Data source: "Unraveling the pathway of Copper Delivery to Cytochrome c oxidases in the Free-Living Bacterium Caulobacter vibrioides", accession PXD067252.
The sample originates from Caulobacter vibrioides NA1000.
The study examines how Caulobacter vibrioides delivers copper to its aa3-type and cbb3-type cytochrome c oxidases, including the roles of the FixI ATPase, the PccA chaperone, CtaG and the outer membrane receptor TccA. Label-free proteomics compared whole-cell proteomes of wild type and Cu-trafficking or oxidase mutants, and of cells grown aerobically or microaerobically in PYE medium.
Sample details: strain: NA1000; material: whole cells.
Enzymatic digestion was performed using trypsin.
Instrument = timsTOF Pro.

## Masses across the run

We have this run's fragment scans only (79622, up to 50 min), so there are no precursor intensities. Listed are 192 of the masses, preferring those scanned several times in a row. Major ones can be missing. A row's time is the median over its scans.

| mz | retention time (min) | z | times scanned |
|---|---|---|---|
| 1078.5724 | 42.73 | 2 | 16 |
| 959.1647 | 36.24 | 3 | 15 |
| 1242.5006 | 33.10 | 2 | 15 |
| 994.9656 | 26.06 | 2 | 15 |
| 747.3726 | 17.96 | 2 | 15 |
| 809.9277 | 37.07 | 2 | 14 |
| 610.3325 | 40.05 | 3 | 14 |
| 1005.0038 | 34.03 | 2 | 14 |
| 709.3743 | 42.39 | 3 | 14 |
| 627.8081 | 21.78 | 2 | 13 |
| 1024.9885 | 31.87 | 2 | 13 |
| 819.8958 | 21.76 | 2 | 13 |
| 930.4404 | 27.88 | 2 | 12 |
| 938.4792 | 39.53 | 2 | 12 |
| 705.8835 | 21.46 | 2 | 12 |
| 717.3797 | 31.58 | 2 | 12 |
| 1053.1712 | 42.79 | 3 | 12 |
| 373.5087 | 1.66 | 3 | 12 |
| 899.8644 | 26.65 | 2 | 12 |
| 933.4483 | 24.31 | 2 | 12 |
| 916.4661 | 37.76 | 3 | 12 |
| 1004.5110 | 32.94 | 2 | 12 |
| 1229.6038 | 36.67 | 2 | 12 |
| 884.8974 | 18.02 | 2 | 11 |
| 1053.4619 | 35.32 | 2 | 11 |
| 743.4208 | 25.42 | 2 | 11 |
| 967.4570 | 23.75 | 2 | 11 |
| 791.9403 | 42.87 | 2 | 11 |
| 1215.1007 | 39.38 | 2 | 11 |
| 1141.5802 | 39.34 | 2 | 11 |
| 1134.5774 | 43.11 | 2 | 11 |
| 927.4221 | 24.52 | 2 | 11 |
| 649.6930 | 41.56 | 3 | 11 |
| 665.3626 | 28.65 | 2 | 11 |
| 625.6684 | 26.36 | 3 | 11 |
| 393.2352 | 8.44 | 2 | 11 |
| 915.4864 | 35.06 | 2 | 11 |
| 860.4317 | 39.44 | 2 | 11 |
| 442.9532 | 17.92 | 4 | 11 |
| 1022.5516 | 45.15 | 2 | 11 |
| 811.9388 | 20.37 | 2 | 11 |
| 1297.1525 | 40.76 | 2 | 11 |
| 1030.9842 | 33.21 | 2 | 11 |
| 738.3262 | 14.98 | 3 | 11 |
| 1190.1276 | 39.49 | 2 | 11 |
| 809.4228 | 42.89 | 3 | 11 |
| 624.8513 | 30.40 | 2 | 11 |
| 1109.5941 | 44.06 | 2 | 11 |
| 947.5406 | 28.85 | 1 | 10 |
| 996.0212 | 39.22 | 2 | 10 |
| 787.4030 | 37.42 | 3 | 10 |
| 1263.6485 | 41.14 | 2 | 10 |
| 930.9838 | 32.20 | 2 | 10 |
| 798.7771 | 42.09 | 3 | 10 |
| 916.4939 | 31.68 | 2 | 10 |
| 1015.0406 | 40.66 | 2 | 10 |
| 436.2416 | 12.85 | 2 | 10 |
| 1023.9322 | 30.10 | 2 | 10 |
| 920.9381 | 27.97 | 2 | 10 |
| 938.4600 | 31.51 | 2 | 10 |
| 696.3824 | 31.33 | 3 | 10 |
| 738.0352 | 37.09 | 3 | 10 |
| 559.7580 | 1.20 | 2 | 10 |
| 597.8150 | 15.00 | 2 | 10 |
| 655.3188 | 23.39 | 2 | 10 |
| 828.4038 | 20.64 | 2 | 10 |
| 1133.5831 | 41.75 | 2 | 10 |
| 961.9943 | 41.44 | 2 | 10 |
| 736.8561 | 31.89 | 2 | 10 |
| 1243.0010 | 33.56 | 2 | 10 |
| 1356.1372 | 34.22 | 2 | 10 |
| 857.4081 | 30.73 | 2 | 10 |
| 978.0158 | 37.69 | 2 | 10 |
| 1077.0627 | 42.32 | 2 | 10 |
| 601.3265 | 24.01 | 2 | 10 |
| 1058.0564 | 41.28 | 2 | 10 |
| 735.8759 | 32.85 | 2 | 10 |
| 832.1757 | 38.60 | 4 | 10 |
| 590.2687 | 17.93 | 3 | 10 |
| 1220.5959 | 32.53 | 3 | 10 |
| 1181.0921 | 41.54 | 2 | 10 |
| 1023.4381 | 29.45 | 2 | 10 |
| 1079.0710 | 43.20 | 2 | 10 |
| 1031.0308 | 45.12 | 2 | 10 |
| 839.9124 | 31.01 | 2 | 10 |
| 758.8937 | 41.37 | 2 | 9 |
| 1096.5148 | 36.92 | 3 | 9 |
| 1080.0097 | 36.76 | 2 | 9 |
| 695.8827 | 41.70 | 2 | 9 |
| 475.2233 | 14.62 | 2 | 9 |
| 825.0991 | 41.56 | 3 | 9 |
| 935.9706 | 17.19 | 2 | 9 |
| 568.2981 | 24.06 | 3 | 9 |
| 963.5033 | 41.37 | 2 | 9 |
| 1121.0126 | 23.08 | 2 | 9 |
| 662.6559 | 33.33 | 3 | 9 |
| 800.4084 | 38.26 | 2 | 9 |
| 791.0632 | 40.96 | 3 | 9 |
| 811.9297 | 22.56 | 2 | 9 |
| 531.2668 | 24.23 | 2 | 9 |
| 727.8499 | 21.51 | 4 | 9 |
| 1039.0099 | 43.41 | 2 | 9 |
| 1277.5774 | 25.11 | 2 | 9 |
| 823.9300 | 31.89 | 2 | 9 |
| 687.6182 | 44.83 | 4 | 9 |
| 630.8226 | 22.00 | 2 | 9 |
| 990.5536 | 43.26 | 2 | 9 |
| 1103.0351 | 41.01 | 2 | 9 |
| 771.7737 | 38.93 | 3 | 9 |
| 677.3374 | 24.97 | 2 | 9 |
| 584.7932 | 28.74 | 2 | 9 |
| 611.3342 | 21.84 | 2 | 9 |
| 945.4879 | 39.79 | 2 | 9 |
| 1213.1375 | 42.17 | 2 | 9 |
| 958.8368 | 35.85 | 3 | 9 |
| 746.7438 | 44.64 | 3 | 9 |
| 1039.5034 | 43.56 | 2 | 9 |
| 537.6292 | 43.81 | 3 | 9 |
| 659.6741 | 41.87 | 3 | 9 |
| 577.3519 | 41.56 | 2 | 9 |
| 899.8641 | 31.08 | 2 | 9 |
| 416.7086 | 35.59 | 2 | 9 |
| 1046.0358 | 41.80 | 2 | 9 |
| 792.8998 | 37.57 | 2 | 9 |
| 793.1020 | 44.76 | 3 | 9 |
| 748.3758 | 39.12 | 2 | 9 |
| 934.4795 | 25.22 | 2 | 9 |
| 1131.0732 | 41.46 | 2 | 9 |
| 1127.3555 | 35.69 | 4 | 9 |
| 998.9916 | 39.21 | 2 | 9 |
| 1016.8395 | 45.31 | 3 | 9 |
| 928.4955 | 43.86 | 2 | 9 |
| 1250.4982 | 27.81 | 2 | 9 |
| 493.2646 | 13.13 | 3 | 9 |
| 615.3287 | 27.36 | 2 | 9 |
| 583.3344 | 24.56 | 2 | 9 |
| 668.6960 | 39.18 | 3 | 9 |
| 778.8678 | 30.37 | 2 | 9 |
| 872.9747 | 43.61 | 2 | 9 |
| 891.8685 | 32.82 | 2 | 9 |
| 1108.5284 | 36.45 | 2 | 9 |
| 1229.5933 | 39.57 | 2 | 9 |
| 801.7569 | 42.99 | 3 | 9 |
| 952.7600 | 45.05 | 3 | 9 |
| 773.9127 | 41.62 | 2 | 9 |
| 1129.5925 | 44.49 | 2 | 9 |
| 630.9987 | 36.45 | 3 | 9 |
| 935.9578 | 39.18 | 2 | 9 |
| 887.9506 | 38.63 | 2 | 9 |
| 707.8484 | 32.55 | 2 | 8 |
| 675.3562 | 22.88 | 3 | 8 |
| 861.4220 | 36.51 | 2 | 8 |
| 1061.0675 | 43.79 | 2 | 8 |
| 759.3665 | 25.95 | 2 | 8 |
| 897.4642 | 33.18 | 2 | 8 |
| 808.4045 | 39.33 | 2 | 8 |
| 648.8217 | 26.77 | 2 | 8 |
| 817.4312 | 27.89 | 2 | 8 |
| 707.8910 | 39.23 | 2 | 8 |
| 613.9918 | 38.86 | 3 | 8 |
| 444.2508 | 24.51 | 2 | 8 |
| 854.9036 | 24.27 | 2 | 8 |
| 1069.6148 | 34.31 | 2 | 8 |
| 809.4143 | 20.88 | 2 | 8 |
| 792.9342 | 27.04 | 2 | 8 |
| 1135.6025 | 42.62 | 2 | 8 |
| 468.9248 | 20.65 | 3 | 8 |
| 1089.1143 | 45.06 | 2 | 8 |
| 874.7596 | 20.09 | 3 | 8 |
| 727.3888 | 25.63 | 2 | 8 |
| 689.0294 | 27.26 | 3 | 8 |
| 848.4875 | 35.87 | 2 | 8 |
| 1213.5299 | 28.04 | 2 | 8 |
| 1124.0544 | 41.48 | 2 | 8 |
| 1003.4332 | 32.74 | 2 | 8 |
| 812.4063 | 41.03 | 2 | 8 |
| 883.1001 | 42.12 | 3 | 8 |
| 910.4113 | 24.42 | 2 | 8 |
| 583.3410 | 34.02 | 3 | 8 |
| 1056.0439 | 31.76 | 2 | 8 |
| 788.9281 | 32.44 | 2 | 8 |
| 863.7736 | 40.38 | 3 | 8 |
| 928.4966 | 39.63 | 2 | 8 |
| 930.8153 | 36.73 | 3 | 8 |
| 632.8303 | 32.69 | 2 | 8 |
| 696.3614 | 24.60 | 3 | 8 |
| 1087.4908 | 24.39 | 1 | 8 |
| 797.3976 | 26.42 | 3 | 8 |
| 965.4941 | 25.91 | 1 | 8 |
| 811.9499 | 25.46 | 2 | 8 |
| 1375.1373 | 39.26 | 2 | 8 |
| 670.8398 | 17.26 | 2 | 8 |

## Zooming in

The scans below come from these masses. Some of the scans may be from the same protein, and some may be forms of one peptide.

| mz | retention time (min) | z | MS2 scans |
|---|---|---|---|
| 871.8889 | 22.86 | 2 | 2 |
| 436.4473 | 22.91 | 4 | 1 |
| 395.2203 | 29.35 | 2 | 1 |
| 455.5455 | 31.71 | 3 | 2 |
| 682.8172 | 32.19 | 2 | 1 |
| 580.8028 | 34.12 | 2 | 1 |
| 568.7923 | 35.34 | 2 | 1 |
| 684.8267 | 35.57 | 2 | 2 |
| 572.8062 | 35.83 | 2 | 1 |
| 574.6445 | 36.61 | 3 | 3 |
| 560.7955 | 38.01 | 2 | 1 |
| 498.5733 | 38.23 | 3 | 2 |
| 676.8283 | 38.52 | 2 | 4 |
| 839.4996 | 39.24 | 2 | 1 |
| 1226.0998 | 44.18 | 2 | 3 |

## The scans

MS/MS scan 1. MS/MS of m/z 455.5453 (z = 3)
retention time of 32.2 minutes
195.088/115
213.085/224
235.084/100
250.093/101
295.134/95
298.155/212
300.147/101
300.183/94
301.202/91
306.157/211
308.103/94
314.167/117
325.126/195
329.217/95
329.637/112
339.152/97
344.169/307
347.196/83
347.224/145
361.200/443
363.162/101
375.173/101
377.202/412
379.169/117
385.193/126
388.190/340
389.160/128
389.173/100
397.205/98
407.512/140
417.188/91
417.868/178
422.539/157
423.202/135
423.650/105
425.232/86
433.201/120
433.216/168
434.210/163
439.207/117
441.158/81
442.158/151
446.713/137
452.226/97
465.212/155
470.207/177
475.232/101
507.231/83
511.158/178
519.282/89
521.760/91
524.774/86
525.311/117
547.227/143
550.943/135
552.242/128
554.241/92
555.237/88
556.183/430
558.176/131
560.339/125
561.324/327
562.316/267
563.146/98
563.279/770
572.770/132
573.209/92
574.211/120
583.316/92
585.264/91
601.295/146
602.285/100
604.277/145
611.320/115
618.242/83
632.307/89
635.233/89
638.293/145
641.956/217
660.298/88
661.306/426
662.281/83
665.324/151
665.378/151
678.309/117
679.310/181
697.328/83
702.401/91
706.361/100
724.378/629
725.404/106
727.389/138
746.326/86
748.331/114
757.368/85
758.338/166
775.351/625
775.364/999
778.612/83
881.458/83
Shortlist:
1. M(ox)QWKPDWAMR | 0.99
Source protein: Lysine--tRNA ligase (lysS, B8GXH3)
Assignments: y4 (563.279) | y6 (775.351) | y3 (377.202) | b5++ (344.169) | y2 (306.157) | y6-NH3 (758.338) | y6-H2O++ (379.169) | y5 (678.309) | y7++ (452.226) | y5-H2O (660.298)

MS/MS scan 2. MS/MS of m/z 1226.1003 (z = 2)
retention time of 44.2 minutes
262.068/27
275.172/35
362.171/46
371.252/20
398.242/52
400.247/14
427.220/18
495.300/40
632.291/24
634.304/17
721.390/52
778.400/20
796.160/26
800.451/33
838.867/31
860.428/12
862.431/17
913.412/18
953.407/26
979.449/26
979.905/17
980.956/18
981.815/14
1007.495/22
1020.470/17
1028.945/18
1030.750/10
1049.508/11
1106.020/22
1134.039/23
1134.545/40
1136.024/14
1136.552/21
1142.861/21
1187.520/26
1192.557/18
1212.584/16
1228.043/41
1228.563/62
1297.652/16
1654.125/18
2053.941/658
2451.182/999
Shortlist:
1. ALGGVPPEGFNYELFLDENNQK | 0.90
Source protein: Lysine--tRNA ligase (lysS, B8GXH3)
Assignments: p (2451.182) | y17 (2053.941) | b8 (721.390) | b5 (398.242) | b6 (495.300) | y20++ isotope (1134.545) | y2 (275.172) | y5 (632.291) | y20++ (1134.039) | y8 (1007.495) | b9 (778.400) | y7 (860.428)

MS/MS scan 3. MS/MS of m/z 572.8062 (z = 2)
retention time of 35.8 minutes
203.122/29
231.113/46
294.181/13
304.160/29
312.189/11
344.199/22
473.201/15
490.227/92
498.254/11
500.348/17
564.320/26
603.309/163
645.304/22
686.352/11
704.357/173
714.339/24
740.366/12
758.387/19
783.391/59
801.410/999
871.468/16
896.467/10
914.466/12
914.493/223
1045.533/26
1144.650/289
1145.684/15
Shortlist:
1. VMLPTLGEER | 0.99
Source protein: Lysine--tRNA ligase (lysS, B8GXH3)
Assignments: y7 (801.410) | y8 (914.493) | y6 (704.357) | y5 (603.309) | y4 (490.227) | y7-H2O (783.391) | b2 (231.113) | a2 (203.122) | y2 (304.160) | y9 (1045.533) | b3 (344.199) | y4-NH3 (473.201) | internal LPT-H2O (294.181) | internal LPT (312.189) | y6-H2O (686.352) | internal PTLGE (498.254)

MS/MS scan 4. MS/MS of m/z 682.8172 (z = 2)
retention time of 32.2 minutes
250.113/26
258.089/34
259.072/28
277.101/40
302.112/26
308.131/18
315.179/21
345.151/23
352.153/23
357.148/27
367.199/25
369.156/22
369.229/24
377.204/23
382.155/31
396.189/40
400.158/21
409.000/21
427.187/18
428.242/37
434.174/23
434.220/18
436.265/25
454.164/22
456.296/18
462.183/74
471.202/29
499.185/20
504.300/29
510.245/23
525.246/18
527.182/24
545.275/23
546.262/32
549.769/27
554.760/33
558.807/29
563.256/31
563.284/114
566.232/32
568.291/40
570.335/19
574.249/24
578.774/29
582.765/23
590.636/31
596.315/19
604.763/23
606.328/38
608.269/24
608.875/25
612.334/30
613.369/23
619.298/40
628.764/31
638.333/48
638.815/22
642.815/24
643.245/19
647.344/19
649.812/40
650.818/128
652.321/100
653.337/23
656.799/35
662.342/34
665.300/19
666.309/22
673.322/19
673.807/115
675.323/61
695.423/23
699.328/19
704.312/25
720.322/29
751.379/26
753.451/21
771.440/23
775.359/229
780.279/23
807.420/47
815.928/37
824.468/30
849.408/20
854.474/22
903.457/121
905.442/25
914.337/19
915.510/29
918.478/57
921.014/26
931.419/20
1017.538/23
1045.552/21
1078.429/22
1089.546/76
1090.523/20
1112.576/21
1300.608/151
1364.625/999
The same neutral mass as scan 1, in a different charge state and at about the same time. Shared peaks include scan 1's y3, y4 and y6.
Shortlist:
1. M(ox)QWKPDWAMR | 0.90
Source protein: Lysine--tRNA ligase (lysS, B8GXH3)
Assignments: y6 (775.359) | p-CH4SO++ (650.818) | y7 (903.457) | p-H2O++ (673.807) | y4 (563.284) | y8 (1089.546) | b3 (462.183) | b2-H2O (258.089) | y4-NH3 (546.262) | b2-NH3 (259.072) | y8++ (545.275) | y3 (377.204)

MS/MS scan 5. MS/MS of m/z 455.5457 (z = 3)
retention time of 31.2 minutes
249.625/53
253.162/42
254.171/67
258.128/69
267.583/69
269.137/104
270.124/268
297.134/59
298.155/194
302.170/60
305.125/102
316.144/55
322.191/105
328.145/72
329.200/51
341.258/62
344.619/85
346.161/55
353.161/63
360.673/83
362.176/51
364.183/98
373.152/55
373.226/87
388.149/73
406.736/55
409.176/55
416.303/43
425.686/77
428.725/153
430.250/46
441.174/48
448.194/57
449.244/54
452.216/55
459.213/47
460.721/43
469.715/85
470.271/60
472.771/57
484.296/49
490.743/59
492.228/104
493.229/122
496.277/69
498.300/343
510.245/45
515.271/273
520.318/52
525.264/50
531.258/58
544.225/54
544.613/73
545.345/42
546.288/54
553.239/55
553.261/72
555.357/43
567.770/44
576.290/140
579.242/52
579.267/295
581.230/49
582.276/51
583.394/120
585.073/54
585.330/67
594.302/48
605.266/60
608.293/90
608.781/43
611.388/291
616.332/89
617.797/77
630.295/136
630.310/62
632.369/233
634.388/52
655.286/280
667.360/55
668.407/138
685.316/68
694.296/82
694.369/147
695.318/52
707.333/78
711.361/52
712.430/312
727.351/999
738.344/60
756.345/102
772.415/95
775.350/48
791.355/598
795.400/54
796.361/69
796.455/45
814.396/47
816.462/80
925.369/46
Shortlist:
1. MQWKPDWAM(ox)R | 0.90
Source protein: Lysine--tRNA ligase (lysS, B8GXH3)
Assignments: y6-CH4SO (727.351) | y6 (791.355) | y4 (579.267) | y4-CH4SO (515.271) | y5-CH4SO (630.295) | y2-NH3 (305.125) | y9-H2O++ (608.293) | y5 (694.296) | y8++ (553.261) | y9-NH3++ (608.781)

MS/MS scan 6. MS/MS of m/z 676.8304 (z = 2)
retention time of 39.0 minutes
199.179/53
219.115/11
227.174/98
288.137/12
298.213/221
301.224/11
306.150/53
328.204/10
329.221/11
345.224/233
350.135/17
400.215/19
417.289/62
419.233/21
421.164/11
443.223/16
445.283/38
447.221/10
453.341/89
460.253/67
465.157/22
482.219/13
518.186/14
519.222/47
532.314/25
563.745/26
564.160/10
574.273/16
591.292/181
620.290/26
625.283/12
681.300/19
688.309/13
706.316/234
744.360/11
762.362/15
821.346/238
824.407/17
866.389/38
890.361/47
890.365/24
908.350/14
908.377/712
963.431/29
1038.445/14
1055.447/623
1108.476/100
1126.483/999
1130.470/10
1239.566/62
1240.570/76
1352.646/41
Shortlist:
1. LIAFSDDMDGLR | 0.99
Source protein: Lysine--tRNA ligase (lysS, B8GXH3)
Assignments: y10 (1126.483) | y8 (908.377) | y9 (1055.447) | y7 (821.346) | y6 (706.316) | y3 (345.224) | b3 (298.213) | y5 (591.292) | y10-H2O (1108.476) | b2 (227.174) | y11 isotope (1240.570) | y4 (460.253) | y11 (1239.566) | a4 (417.289) | a2 (199.179) | y9-H2O++ (519.222) | p (1352.646) | b4 (445.283) | y11++ (620.290) | y10++ (563.745) | b5 (532.314) | y8-H2O (890.365) | internal FSD (350.135) | y4-NH3 (443.223) | b7 (762.362) | y6-H2O (688.309) | internal AF (219.115) | b7-H2O (744.360)

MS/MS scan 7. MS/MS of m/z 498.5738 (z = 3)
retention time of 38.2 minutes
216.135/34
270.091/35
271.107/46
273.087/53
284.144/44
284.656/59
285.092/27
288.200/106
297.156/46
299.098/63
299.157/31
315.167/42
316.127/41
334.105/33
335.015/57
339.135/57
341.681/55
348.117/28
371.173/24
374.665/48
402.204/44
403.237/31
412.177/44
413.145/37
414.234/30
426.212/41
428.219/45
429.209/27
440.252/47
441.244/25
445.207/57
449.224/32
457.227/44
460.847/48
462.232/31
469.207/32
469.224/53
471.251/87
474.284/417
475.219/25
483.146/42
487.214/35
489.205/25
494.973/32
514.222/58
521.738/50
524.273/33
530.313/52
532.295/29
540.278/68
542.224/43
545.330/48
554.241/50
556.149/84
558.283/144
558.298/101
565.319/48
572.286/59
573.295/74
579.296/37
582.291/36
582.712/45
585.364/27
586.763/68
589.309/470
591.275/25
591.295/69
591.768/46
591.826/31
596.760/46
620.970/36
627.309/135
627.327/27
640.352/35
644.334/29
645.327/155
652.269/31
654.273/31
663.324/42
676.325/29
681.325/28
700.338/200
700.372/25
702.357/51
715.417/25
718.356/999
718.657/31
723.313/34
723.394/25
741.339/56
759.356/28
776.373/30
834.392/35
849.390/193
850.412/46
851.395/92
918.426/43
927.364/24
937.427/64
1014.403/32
Shortlist:
1. SKGN(deam)GLSMEDWLR | 0.95
Source protein: Lysine--tRNA ligase (lysS, B8GXH3)
Assignments: y5 (718.356) | y4 (589.309) | y3 (474.284) | y5-H2O (700.338) | y6 (849.390) | b7 (645.327) | b6 (558.283) | b7-H2O (627.309) | y2 (288.200) | b6-H2O (540.278) | y4-NH3 (572.286) | b5 (445.207) | y7-H2O (918.426) | b2 (216.135) | b8 (776.373)

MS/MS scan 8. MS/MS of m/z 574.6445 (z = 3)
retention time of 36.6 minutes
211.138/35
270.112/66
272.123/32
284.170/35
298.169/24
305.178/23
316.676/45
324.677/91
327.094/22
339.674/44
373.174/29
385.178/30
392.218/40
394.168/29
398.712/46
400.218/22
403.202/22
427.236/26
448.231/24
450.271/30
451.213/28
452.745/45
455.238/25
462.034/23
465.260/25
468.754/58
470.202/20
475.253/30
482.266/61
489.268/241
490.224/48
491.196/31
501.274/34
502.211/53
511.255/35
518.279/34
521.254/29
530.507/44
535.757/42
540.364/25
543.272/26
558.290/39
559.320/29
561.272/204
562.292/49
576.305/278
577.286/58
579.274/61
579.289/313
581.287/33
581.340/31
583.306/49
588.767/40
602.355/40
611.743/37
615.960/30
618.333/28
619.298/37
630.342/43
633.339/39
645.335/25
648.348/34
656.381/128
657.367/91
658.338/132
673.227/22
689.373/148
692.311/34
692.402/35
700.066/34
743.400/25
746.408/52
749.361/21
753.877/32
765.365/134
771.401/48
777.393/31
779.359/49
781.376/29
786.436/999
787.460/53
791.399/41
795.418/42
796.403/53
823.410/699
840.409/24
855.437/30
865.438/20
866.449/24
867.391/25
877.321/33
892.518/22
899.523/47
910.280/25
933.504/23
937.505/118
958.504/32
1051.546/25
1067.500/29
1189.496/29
Shortlist:
1. RATYSPFLPISPSTGK | 0.99
Source protein: Lysine--tRNA ligase (lysS, B8GXH3)
Assignments: y8 (786.436) | b7 (823.410) | b5 (579.289) | y6 (576.305) | y5 (489.268) | b5-H2O (561.272) | y7 (689.373) | b6-H2O (658.338) | b8++ (468.754) | y9 (899.523) | a7 (795.418) | y4 (392.218) | y6-H2O (558.290) | internal SPS (272.123) | y9++ (450.271) | internal SPST (373.174) | y3 (305.178) | b7-H2O++ (403.202)

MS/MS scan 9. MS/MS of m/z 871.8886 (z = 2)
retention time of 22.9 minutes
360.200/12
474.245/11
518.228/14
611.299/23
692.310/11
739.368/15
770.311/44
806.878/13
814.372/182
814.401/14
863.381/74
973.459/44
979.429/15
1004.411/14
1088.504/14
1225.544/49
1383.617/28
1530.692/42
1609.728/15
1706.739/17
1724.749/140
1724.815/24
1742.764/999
Shortlist:
1. DPFGTHDSFGAHNNAR | 0.99
Source protein: Lysine--tRNA ligase (lysS, B8GXH3)
Assignments: p (1742.764) | y15++ (814.372) | p-NH3++ (863.381) | y11 (1225.544) | b7 (770.311) | y9 (973.459) | y14 (1530.692) | y13 (1383.617) | y5 (611.299) | y7 (739.368) | y15-H2O (1609.728) | b5 (518.228) | y10 (1088.504) | b9 (1004.411) | y3 (360.200) | y13++ (692.310) | y4 (474.245)

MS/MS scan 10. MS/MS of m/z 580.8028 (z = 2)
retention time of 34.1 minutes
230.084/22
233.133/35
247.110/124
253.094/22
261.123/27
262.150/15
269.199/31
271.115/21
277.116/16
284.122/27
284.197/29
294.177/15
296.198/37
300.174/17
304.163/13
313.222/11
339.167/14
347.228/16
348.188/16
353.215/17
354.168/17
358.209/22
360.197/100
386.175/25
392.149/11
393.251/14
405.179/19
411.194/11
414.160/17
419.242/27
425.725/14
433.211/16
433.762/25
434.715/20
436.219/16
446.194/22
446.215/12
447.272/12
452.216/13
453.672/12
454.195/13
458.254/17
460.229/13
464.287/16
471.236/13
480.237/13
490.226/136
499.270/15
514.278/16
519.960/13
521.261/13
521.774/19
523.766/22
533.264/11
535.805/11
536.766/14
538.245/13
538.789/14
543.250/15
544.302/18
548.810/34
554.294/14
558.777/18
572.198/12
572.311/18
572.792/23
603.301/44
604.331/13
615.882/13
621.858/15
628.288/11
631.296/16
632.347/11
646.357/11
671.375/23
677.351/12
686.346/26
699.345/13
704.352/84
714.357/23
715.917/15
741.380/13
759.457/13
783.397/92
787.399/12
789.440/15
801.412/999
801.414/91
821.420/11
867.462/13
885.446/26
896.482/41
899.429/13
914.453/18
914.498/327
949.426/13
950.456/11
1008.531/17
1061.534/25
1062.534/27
Against scan 3, the neutral mass is about 15.99 Da heavier. Shared peaks include scan 3's y2, y4, y5, y6, y7 and y8. Shifted by that mass: scan 3's b2 to 247.110, b3 to 360.197, y9 to 1061.534.
Shortlist:
1. VM(ox)LPTLGEER | 0.99
Source protein: Lysine--tRNA ligase (lysS, B8GXH3)
Assignments: y7 (801.412) | y8 (914.498) | y4 (490.226) | b2 (247.110) | b3 (360.197) | y7-H2O (783.397) | y6 (704.352) | y5 (603.301) | y8-H2O (896.482) | b3-CH4SO (296.198) | y9 isotope (1062.534) | y6-H2O (686.346) | y9 (1061.534) | b6 (671.375) | y3 (433.211) | b4-CH4SO (393.251) | y2 (304.163)

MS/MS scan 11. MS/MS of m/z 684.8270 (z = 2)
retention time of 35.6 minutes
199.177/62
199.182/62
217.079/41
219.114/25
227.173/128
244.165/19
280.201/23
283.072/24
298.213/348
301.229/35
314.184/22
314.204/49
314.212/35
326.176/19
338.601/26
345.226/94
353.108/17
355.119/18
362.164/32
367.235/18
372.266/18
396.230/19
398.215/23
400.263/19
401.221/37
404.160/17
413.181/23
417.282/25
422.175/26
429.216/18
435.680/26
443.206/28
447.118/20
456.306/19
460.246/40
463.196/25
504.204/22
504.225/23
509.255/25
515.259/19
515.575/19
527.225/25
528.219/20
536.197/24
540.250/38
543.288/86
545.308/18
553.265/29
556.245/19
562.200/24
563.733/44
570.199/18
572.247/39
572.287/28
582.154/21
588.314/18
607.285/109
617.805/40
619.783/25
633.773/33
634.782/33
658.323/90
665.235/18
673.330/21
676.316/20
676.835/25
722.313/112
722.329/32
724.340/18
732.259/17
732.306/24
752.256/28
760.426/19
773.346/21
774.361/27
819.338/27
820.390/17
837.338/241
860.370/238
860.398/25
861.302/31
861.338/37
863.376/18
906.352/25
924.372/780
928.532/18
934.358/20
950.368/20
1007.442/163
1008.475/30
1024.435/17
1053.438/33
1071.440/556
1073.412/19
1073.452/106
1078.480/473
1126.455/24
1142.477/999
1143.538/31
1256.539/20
Relative to scan 6, the neutral mass is about 15.99 Da heavier. The peaks in common include scan 6's b2, b3, y3 and y4. Shifted by that mass: scan 6's y5 to 607.285, y6 to 722.313, y7 to 837.338, y8 to 924.372, y9 to 1071.440.
Shortlist:
1. LIAFSDDM(ox)DGLR | 0.99
Source protein: Lysine--tRNA ligase (lysS, B8GXH3)
Assignments: y10 (1142.477) | y8 (924.372) | y9 (1071.440) | y10-CH4SO (1078.480) | b3 (298.213) | y7 (837.338) | y8-CH4SO (860.370) | y9-CH4SO (1007.442) | b2 (227.173) | y6 (722.313) | y5 (607.285) | y3 (345.226) | y5-CH4SO (543.288) | a2 (199.182) | y4 (460.246) | y9-H2O (1053.438) | y7-H2O (819.338) | y9-H2O++ (527.225) | internal AF (219.114) | y8-H2O (906.352) | b3-H2O (280.201) | y7-CH4SO (773.346) | p-NH3++ (676.316) | b9 (1024.435)

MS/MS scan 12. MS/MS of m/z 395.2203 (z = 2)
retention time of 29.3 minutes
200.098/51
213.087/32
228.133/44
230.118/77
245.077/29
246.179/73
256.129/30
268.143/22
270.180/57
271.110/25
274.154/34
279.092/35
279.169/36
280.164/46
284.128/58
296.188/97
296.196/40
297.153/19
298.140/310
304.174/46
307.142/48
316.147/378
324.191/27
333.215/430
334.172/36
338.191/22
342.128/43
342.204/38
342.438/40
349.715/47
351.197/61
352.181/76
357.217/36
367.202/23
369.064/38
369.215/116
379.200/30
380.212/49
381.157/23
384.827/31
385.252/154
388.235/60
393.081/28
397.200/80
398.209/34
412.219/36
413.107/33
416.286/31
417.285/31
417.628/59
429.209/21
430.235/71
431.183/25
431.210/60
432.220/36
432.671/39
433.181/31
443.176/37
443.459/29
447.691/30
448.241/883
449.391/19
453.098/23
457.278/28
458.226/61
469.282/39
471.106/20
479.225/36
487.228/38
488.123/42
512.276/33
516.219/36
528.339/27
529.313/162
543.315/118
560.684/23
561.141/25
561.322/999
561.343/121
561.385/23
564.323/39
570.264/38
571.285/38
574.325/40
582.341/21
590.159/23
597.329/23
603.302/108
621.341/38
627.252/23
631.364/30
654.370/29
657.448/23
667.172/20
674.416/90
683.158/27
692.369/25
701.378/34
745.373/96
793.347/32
Shortlist:
1. DLIDSVK | 0.99
Source protein: Lysine--tRNA ligase (lysS, B8GXH3)
Assignments: y5 (561.322) | y4 (448.241) | y3 (333.215) | y5-H2O (543.315) | y6 (674.416) | y2 (246.179) | y4-H2O (430.235) | y4-NH3 (431.210) | b3 (342.204) | b3-H2O (324.191)

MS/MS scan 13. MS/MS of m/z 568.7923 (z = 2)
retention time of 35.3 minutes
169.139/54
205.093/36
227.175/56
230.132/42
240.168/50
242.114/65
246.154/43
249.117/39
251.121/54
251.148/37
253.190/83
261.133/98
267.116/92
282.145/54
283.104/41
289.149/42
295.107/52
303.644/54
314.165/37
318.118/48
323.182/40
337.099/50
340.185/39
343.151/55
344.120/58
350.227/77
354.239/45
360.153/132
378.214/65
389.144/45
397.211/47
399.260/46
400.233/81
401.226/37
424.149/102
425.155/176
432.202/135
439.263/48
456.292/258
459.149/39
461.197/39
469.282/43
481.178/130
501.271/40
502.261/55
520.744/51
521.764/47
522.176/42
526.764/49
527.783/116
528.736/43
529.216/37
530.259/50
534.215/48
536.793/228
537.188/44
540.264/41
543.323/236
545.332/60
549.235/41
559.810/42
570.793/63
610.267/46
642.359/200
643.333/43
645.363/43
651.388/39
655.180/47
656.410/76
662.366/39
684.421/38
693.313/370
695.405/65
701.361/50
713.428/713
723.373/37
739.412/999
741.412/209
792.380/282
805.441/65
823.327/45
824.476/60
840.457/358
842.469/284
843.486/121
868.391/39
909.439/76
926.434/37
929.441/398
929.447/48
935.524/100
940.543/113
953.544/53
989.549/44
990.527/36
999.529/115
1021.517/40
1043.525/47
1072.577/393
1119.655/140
Shortlist:
1. M(ox)FEGLSPLAR | 0.99
Source protein: Lysine--tRNA ligase (lysS, B8GXH3)
Assignments: y7 (713.428) | y8 (842.469) | y4 (456.292) | y5 (543.323) | p-CH4SO++ (536.793) | b3-CH4SO (360.153) | b4 (481.178) | b3 (424.149) | a2 (267.116) | y6 (656.410) | y8-H2O (824.476) | b2 (295.107) | b5-CH4SO (530.259) | y4-NH3 (439.263) | y9 (989.549) | y2 (246.154)
Probable second peptide in the scan: LALTPLEPQR [z=2] - b4 (399.260) | y5 (642.359) | y6 (739.412) | y7 (840.457) | y8 (953.544)

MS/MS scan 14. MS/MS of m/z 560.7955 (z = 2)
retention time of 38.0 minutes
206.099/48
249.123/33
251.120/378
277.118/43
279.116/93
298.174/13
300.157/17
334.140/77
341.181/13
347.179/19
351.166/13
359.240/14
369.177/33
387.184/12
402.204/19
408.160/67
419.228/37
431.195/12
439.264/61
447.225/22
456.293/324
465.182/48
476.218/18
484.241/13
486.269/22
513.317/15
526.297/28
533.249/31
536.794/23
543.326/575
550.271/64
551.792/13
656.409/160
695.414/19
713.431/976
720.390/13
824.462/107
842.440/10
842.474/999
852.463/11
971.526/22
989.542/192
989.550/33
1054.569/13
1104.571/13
Compared with scan 13, the neutral mass is about 15.99 Da lighter. Recurring here: scan 13's y4, y5, y6, y7, y8 and y9. Moved by the same mass: scan 13's b2 to 279.116, b3 to 408.160, b4 to 465.182.
Shortlist:
1. MFEGLSPLAR | 0.99
Source protein: Lysine--tRNA ligase (lysS, B8GXH3)
Assignments: y8 (842.474) | y7 (713.431) | y5 (543.326) | a2 (251.120) | y4 (456.293) | y9 (989.542) | y6 (656.409) | y8-H2O (824.462) | b2 (279.116) | internal FEG (334.140) | b3 (408.160) | y4-NH3 (439.264) | b4 (465.182) | internal FE (277.118) | internal FE-CO (249.123) | y5-NH3 (526.297) | internal FEGL (447.225) | y9-H2O++ (486.269) | y9-H2O (971.526) | y7-H2O (695.414) | internal EGL (300.157) | y3 (359.240) | p-H2O++ (551.792) | internal LSP (298.174)

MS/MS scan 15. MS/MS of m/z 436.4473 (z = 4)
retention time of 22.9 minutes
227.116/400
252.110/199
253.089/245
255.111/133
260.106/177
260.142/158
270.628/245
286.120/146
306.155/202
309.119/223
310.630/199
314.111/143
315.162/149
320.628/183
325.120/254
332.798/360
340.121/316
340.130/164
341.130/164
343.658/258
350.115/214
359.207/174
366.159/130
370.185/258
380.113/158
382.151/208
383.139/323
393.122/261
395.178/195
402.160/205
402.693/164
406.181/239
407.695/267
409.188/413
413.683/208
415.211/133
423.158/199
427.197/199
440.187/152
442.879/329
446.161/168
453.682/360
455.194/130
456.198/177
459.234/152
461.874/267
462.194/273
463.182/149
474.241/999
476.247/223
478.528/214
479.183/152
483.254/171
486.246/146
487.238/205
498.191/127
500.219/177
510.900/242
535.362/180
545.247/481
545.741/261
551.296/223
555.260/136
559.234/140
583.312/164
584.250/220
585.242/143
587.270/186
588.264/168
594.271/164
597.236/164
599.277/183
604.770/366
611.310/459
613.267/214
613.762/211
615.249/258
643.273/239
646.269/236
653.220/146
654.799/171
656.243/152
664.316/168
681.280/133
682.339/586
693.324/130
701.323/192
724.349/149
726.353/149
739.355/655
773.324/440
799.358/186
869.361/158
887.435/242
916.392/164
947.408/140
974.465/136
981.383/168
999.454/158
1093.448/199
Same neutral mass as scan 9, at another charge and at about the same time. The peaks in common include scan 9's y4, y5 and y7.
Shortlist:
1. DPFGTHDSFGAHNNAR | 0.99
Source protein: Lysine--tRNA ligase (lysS, B8GXH3)
Assignments: y4 (474.241) | y7 (739.355) | y6 (682.339) | y5 (611.310) | y11+++ (409.188) | y11-NH3++ (604.770) | y13+++ (461.874) | y7++ (370.185) | y14+++ (510.900) | y11++ (613.267) | y9++ (487.238) | y5++ (306.155) | b5-H2O (500.219) | y12-H2O++ (654.799) | y5-NH3 (594.271)

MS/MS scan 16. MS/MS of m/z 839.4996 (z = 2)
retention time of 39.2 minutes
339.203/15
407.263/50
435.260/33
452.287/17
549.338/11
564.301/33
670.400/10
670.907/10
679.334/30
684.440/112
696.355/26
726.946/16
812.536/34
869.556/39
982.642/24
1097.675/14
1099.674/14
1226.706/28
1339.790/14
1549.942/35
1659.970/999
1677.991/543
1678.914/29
Shortlist:
1. QPLIEDLGKPLTVVR | 0.99
Source protein: Lysine--tRNA ligase (lysS, B8GXH3)
Assignments: p (1677.991) | y6 (684.440) | y8 (869.556) | y14 (1549.942) | y7 (812.536) | b5-NH3 (564.301) | b4-NH3 (435.260) | b6-NH3 (679.334) | y11 (1226.706) | b6 (696.355) | y9 (982.642) | b4 (452.287) | y13++ (726.946) | b3 (339.203) | y10 (1097.675) | y12 (1339.790) | y10++ (549.338) | y12++ isotope (670.907) | y12++ (670.400)

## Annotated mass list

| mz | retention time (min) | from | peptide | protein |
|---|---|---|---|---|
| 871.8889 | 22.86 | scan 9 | DPFGTHDSFGAHNNAR | lysS |
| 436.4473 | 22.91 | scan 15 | DPFGTHDSFGAHNNAR | lysS |
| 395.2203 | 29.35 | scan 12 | DLIDSVK | lysS |
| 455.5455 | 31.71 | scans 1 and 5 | M(ox)QWKPDWAMR | lysS |
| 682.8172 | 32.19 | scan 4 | M(ox)QWKPDWAMR | lysS |
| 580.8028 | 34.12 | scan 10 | VM(ox)LPTLGEER | lysS |
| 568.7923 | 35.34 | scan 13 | M(ox)FEGLSPLAR | lysS |
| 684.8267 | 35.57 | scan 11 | LIAFSDDM(ox)DGLR | lysS |
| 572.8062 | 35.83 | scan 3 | VMLPTLGEER | lysS |
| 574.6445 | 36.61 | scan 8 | RATYSPFLPISPSTGK | lysS |
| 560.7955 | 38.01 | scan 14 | MFEGLSPLAR | lysS |
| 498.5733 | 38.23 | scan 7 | SKGN(deam)GLSMEDWLR | lysS |
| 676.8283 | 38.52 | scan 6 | LIAFSDDMDGLR | lysS |
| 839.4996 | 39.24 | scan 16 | QPLIEDLGKPLTVVR | lysS |
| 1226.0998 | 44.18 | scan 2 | ALGGVPPEGFNYELFLDENNQK | lysS |

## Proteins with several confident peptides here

- Scans 1, 2, 3, 4, 5, 6, 7, 8, 9, 10, 11, 12, 13, 14, 15 and 16: 10 peptides of Lysine--tRNA ligase (lysS, B8GXH3). These scans cover residues 1-10, 106-117, 127-157, 200-225, 262-271, 285-291, 299-320 and 324-336 of its 552 residues.